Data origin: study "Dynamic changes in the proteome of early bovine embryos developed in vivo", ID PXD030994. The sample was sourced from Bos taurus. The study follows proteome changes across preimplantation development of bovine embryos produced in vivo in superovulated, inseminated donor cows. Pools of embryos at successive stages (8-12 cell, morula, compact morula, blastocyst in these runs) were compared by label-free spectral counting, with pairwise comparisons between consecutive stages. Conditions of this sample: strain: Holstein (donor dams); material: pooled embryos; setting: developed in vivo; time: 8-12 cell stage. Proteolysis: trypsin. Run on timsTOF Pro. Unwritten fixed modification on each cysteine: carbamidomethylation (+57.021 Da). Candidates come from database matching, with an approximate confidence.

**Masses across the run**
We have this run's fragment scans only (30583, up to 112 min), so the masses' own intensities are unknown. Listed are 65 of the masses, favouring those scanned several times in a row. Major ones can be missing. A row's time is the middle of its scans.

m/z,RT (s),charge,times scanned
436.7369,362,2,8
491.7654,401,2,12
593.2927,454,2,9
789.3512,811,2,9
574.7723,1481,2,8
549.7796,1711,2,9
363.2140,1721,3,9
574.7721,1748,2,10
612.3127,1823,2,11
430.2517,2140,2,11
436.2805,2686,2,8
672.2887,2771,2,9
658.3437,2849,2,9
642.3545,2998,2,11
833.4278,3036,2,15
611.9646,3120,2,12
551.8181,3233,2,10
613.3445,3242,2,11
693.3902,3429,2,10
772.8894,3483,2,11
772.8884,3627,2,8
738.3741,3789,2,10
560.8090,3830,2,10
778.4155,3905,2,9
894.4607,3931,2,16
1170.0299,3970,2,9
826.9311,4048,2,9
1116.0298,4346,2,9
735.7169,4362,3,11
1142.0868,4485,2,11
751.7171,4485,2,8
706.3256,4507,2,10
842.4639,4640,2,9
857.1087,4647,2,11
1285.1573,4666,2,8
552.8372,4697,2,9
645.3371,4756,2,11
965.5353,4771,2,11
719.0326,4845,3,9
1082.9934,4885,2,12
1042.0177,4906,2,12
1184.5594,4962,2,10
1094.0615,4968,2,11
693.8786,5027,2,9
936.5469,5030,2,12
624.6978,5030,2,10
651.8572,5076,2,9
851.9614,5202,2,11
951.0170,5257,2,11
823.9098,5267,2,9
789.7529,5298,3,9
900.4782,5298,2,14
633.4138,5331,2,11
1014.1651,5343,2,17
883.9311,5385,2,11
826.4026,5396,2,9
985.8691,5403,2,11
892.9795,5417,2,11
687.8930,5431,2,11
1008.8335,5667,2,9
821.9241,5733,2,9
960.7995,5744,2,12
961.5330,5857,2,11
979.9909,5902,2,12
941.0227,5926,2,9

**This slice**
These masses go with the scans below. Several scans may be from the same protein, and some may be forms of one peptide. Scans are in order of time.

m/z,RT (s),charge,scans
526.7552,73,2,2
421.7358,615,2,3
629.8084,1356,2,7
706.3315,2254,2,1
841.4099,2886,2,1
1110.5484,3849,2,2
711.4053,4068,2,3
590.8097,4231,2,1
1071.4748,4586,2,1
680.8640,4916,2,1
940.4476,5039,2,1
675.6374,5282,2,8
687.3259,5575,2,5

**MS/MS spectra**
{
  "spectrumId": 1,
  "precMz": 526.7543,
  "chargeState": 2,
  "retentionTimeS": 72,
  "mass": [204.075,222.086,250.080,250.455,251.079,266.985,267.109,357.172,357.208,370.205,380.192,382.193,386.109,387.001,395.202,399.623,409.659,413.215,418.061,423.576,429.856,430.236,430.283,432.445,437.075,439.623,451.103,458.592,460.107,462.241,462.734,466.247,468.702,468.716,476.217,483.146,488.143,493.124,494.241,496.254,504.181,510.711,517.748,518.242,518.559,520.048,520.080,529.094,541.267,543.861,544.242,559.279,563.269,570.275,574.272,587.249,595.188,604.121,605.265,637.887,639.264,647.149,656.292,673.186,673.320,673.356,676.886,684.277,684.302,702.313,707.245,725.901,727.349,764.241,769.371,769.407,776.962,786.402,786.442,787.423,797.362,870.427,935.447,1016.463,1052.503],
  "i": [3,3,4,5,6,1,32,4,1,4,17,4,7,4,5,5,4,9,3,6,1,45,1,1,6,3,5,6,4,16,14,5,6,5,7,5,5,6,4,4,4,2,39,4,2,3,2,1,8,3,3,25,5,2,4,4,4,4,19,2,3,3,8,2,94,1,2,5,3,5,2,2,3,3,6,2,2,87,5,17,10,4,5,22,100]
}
Ion assignments:
430.236,y4
559.279,y5
673.320,y6
786.402,y7
462.241,y8^2
267.109,b2
380.192,b3
494.241,b4
413.215,y4-NH3
541.267,y5-H2O
656.292,y6-NH3
769.371,y7-NH3
476.217,b4-H2O
605.265,b5-H2O
702.313,b6-H2O
517.748,precursor-H2O^2
518.242,precursor-NH3^2
1052.503,precursor
357.172,LNE internal
Top candidate: EHLNEPGTR - 99%
From: Phospholipase A-2-activating protein (PLAA, A7Z055)

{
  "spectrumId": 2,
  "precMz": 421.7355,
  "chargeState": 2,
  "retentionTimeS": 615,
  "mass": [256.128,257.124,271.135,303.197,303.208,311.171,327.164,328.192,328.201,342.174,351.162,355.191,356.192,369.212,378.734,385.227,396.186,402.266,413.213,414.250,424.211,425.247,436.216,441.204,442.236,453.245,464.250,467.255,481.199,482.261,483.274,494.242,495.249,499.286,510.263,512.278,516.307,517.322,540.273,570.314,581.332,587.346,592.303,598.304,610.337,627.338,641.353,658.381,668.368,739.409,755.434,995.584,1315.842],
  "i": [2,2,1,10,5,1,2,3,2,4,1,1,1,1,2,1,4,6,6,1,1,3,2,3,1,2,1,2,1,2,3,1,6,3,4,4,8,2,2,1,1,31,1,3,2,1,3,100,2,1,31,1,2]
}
Ion assignments:
303.197,y3
402.266,y4
516.307,y5
587.346,y6
658.381,y7
755.434,y8
256.128,b3
327.164,b4
441.204,b5
540.273,b6
499.286,y5-NH3
570.314,y6-NH3
641.353,y7-NH3
413.213,a5
512.278,a6
257.124,AAN internal
271.135,NVG internal
342.174,ANVG internal
356.192,AANV internal
453.245,PAANV internal
510.263,PAANVG internal
Top candidate: SPAANVGVK - 99%
From: Transthyretin (TTR, O46375)

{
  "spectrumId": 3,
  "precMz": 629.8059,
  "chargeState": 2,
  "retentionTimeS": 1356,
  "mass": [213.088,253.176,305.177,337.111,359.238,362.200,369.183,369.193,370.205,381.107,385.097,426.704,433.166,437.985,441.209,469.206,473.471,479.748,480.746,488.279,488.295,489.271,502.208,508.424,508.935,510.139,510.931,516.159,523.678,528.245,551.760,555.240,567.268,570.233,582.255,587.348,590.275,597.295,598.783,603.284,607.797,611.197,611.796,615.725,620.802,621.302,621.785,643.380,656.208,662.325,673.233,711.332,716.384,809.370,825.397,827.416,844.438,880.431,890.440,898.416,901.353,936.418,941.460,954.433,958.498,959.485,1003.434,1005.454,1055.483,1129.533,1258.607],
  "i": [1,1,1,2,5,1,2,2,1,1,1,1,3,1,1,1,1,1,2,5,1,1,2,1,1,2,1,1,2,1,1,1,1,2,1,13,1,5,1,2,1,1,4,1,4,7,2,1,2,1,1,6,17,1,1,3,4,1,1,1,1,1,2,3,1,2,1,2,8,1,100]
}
Ion assignments: nothing assigned
Top candidate: no reliable match

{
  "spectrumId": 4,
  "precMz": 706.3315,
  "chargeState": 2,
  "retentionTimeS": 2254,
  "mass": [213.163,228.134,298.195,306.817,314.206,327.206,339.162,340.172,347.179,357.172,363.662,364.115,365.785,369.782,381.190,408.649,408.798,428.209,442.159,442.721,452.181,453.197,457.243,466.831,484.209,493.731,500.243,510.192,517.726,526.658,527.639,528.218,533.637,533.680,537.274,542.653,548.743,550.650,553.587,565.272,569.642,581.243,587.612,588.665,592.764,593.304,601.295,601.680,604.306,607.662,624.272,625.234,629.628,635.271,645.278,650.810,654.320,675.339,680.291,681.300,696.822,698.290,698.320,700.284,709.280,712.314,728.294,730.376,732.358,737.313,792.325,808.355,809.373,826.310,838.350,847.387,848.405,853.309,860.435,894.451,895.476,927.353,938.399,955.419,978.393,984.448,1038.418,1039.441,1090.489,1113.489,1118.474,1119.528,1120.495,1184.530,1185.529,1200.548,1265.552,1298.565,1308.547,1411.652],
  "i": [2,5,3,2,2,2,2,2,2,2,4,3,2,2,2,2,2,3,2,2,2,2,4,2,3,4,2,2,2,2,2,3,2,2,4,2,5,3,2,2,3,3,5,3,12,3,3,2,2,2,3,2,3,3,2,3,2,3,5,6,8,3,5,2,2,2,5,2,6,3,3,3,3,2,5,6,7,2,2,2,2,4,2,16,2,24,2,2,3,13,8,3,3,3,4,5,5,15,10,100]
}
Ion assignments:
457.243,y3
604.306,y4
675.339,y5
732.358,y6
847.387,y7
984.448,y8
1113.489,y9
1184.530,y10
592.764,y10^2
1298.565,y11
228.134,b2
428.209,b4
565.272,b5
680.291,b6
737.313,b7
808.355,b8
955.419,b9
1118.474,b10
1265.552,b11
484.209,y8-NH3^2
548.743,y9-NH3^2
938.399,b9-NH3
624.272,b11-H2O^2
537.274,a5
1090.489,a10
1411.652,precursor
452.181,NAEH internal
1185.529,y10 iso1
Top candidate: LNAEHDGAFYFK - 99%
From: Kininogen-1 (KNG1, P01044)

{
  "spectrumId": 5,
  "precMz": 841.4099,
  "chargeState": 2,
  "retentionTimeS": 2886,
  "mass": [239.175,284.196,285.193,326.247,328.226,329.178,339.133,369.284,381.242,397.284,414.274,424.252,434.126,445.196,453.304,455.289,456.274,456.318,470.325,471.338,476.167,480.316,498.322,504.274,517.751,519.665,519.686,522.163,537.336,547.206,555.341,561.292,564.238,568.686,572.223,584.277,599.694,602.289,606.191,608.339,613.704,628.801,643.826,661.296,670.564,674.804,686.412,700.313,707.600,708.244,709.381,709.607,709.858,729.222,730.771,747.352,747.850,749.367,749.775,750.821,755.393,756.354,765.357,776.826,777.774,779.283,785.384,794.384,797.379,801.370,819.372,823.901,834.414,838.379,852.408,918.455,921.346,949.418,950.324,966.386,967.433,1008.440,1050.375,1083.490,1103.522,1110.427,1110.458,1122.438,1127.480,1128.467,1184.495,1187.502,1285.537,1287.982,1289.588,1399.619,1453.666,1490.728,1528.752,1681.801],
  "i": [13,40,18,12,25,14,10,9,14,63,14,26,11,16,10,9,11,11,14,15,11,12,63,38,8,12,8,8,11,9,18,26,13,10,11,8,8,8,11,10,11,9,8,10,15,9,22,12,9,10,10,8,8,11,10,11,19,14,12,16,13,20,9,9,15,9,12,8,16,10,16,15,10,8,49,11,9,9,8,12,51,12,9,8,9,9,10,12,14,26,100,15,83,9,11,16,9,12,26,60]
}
Ion assignments:
504.274,y5
561.292,y6
852.408,y9
967.433,y10
1127.480,y11
564.238,y11^2
1184.495,y12
1285.537,y13
756.354,y15^2
284.196,b3
397.284,b4
498.322,b5
555.341,b6
834.414,y9-H2O
949.418,y10-H2O
1110.458,y11-NH3
747.352,y15-H2O^2
747.850,y15-NH3^2
797.379,y16-NH3^2
480.316,b5-H2O
537.336,b6-H2O
1103.522,b11-H2O
369.284,a4
1681.801,precursor
Top candidate: AVLITGCDSGFGNATAK - 99%
From: 11-beta-hydroxysteroid dehydrogenase type 2 (HSD11B2, O77667)

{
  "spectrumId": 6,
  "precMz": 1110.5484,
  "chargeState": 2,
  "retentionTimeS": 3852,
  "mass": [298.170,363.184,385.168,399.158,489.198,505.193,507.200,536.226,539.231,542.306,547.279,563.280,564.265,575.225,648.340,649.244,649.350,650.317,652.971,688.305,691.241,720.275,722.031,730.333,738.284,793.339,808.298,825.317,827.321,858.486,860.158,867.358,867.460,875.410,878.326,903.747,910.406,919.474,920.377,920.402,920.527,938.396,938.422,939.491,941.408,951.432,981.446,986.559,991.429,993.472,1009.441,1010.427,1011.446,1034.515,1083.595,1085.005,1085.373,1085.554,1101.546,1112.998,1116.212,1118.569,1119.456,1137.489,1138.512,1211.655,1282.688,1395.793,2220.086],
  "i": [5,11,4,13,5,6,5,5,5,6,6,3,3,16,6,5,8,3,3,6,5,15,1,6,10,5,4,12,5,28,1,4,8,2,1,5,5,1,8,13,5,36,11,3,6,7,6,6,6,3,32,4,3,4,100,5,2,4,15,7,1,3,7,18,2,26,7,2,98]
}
Ion assignments:
363.184,y3
648.340,y6
858.486,y8
986.559,y9
1083.595,y10
542.306,y10^2
1211.655,y11
1282.688,y12
1395.793,y13
575.225,b6
738.284,b7
825.317,b8
938.396,b9
1009.441,b10
1137.489,b11
720.275,b7-H2O
920.402,b9-H2O
991.429,b10-H2O
910.406,a9
981.446,a10
1101.546,precursor-H2O^2
2220.086,precursor
Top candidate: ASEEASYSLAQPQPLSVVSEK - 90%
From: 2-oxoglutarate dehydrogenase-like, mitochondrial (OGDHL, A0A3Q1MWU4)

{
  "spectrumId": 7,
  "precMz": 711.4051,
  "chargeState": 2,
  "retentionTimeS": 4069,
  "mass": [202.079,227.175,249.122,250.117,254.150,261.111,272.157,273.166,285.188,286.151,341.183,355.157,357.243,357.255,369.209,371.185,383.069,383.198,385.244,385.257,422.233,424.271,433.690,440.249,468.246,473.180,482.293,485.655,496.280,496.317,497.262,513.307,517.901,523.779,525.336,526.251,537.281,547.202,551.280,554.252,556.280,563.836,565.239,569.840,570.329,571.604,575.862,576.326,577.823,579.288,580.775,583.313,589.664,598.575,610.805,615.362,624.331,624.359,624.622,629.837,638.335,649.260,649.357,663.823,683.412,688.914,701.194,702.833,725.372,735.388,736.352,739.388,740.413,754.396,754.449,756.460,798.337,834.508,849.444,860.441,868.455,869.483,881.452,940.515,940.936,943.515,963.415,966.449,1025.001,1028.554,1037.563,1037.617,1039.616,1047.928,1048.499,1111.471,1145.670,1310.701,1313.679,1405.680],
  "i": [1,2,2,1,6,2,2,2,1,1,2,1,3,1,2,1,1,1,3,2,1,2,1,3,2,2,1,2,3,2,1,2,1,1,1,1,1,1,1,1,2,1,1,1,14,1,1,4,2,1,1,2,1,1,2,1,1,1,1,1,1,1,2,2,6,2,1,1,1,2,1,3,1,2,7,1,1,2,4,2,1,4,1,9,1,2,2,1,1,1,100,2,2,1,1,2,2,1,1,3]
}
Ion assignments:
513.307,y4
570.329,y5
683.412,y6
754.449,y7
869.483,y8
940.515,y9
1037.563,y10
272.157,b3
385.244,b4
482.293,b5
739.388,b8
286.151,y2-NH3
496.280,y4-NH3
369.209,y7-NH3^2
254.150,b3-H2O
357.243,a4
355.157,PADA internal
Top candidate: LSALPADALGPLQR - 99%
From: Insulin-like growth factor-binding protein complex acid labile subunit (IGFALS, A0AAA9TBM6)

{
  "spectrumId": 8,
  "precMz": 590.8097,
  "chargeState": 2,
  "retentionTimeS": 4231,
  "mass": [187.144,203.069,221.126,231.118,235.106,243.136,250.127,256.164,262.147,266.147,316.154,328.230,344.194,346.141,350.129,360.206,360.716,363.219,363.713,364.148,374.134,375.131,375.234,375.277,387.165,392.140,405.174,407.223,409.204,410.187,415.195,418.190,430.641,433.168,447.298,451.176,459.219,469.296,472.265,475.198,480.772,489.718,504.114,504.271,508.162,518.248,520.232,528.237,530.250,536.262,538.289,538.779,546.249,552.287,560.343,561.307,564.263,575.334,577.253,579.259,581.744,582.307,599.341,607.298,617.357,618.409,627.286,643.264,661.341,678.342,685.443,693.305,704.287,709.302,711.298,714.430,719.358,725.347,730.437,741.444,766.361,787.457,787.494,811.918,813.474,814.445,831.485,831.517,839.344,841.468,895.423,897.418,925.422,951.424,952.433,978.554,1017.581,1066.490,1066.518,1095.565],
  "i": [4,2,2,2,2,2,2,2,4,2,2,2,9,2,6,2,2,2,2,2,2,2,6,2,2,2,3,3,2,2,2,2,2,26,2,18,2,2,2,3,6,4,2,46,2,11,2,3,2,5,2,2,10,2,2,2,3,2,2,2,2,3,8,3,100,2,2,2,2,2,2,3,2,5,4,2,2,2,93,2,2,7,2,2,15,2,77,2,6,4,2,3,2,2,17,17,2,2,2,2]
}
Ion assignments:
262.147,y2
375.234,y3
617.357,y5
730.437,y6
831.485,y7
235.106,b2
350.129,b3
451.176,b4
564.263,b5
693.305,b6
599.341,y5-H2O
813.474,y7-H2O
814.445,y7-NH3
433.168,b4-H2O
546.249,b5-H2O
536.262,a5
582.307,precursor-NH3^2
469.296,LELL internal
Top candidate: YADTLELLSR - 75%

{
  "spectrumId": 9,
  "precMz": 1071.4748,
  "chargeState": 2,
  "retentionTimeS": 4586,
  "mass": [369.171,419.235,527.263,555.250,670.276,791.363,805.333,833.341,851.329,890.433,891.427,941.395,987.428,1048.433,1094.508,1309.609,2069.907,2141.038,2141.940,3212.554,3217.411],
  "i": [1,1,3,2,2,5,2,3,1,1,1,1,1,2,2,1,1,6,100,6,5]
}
Ion assignments:
419.235,y3
791.363,y6
890.433,y7
1094.508,y9
1309.609,y11
987.428,y16^2
369.171,b4
555.250,b5
670.276,b6
833.341,b7
1048.433,b9
2141.940,precursor
Top candidate: APEAWDYSQGFVNEEMIR - 90%
From: NADH-cytochrome b5 reductase 3 (CYB5R3, P07514)

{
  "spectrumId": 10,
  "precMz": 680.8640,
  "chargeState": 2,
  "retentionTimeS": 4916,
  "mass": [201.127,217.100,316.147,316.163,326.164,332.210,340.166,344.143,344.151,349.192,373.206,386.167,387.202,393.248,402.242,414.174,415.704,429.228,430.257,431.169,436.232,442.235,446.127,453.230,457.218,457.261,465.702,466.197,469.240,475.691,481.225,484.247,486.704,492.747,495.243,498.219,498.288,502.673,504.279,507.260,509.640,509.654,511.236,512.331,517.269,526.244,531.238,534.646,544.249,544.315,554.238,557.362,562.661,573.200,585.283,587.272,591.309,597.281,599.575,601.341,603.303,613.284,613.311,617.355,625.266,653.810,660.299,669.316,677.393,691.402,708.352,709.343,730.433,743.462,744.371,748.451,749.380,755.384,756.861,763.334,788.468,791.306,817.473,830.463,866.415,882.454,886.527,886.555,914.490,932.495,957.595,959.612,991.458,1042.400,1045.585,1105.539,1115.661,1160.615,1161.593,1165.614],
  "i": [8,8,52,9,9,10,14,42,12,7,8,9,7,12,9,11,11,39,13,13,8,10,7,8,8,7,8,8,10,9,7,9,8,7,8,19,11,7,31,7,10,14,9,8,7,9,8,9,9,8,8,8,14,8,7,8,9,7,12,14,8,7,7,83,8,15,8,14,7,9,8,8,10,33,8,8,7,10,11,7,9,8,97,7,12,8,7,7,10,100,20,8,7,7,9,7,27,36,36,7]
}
Ion assignments:
504.279,y4
617.355,y5
730.433,y6
817.473,y7
932.495,y8
1045.585,y9
1160.615,y10
201.127,b2
316.147,b3
429.228,b4
544.249,b5
744.371,b7
914.490,y8-H2O
526.244,b5-H2O
613.284,b6-H2O
344.143,DLD internal
457.261,IITE internal
Top candidate: SLDLDSIITEVR - 99%
From: Keratin 2 (KRT2, G3MZ71) (or a close relative)

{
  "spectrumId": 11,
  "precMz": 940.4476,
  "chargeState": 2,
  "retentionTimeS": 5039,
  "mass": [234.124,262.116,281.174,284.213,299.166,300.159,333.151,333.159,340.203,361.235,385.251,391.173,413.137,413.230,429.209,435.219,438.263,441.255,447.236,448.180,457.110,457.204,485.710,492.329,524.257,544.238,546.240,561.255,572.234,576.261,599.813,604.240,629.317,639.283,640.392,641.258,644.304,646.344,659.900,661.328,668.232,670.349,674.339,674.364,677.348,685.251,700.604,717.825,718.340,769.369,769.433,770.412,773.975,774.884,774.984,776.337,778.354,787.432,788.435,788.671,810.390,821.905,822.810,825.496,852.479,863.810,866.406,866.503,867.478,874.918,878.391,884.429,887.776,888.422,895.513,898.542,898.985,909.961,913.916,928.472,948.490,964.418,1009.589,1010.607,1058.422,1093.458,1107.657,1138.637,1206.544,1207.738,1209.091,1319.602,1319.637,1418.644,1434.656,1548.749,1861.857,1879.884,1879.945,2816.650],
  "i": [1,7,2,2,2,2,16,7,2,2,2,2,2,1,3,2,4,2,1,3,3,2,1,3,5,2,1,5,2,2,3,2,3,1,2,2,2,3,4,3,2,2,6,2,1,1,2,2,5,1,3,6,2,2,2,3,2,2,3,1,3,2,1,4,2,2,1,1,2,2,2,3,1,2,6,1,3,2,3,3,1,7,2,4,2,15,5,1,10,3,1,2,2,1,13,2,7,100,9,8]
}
Ion assignments:
524.257,y3
639.283,y4
776.337,y5
964.418,y7
1093.458,y8
1206.544,y9
1319.637,y10
1434.656,y11
717.825,y11^2
262.116,b2
333.159,b3
561.255,b5
674.339,b6
787.432,b7
874.918,y14-NH3^2
429.209,b4-NH3
544.238,b5-NH3
770.412,b7-NH3
234.124,a2
1879.884,precursor
Top candidate: NFAIDIIESTHDYWR - 99%
From: Inorganic pyrophosphatase (PPA1, P37980)

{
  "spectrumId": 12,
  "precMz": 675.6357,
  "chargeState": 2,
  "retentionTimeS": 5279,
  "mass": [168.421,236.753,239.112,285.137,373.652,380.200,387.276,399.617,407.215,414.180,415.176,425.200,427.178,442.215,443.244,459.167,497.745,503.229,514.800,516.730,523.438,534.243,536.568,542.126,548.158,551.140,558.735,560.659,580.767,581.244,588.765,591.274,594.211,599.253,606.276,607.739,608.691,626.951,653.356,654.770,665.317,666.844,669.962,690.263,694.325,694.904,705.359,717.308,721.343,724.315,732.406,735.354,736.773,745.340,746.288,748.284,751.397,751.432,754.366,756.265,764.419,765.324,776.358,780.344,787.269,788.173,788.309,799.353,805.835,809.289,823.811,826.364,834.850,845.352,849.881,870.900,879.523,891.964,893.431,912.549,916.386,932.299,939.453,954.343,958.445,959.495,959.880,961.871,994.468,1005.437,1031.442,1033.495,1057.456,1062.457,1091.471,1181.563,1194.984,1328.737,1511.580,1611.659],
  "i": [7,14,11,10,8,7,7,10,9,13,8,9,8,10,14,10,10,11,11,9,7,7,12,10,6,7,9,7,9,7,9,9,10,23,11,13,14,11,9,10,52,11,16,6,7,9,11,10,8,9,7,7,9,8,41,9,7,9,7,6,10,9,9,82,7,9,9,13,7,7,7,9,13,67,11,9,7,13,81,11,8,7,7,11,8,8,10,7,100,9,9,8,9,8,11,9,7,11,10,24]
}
Ion assignments: nothing assigned
Top candidate: no reliable match

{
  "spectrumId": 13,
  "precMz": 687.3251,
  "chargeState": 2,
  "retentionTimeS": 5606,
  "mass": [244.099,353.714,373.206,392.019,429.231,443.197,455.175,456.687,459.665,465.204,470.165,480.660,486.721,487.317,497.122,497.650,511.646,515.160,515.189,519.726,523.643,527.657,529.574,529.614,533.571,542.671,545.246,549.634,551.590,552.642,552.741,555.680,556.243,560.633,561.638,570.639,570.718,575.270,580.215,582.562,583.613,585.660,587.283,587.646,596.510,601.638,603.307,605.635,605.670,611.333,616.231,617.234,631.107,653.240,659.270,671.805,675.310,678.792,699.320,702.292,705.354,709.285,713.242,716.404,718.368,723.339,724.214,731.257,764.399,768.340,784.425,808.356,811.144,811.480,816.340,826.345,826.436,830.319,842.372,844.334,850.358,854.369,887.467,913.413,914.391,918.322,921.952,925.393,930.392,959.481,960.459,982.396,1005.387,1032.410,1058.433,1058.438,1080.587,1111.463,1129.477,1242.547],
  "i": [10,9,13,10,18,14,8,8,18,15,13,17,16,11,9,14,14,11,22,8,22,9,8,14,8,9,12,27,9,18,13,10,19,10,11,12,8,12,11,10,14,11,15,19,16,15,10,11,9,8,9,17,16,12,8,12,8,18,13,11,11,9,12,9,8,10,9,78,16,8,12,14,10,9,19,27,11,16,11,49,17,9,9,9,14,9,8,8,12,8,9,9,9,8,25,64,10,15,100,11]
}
Ion assignments:
616.231,b5
731.257,b6
844.334,b7
1058.438,b9
1129.477,b10
1242.547,b11
887.467,y8-H2O
713.242,b6-H2O
826.345,b7-H2O
925.393,b8-H2O
1111.463,b10-H2O
556.243,b10-H2O^2
816.340,a7
Top candidate: ESHDFDLVDALL - 99%
From: Kininogen-1 (KNG1, P01044) (or a close relative)

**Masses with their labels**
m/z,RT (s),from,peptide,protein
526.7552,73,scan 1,EHLNEPGTR,PLAA
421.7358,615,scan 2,SPAANVGVK,TTR
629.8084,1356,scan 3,not assigned,-
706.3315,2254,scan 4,LNAEHDGAFYFK,KNG1
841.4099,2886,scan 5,AVLITGCDSGFGNATAK,HSD11B2
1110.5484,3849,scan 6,ASEEASYSLAQPQPLSVVSEK,OGDHL
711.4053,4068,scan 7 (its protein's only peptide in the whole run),LSALPADALGPLQR,IGFALS (rests on one peptide)
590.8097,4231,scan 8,YADTLELLSR (uncertain),-
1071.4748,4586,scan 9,APEAWDYSQGFVNEEMIR,CYB5R3
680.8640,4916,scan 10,SLDLDSIITEVR,KRT2 (or a close relative)
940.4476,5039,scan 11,NFAIDIIESTHDYWR,PPA1
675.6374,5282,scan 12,not assigned,-
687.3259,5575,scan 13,ESHDFDLVDALL,KNG1 (or a close relative)

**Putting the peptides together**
- Scans 4 and 13: 2 peptides of Kininogen-1 (KNG1, P01044). These scans cover residues 288-299 and 610-621 of its 621 residues. 1 of the peptides could also come from a close relative.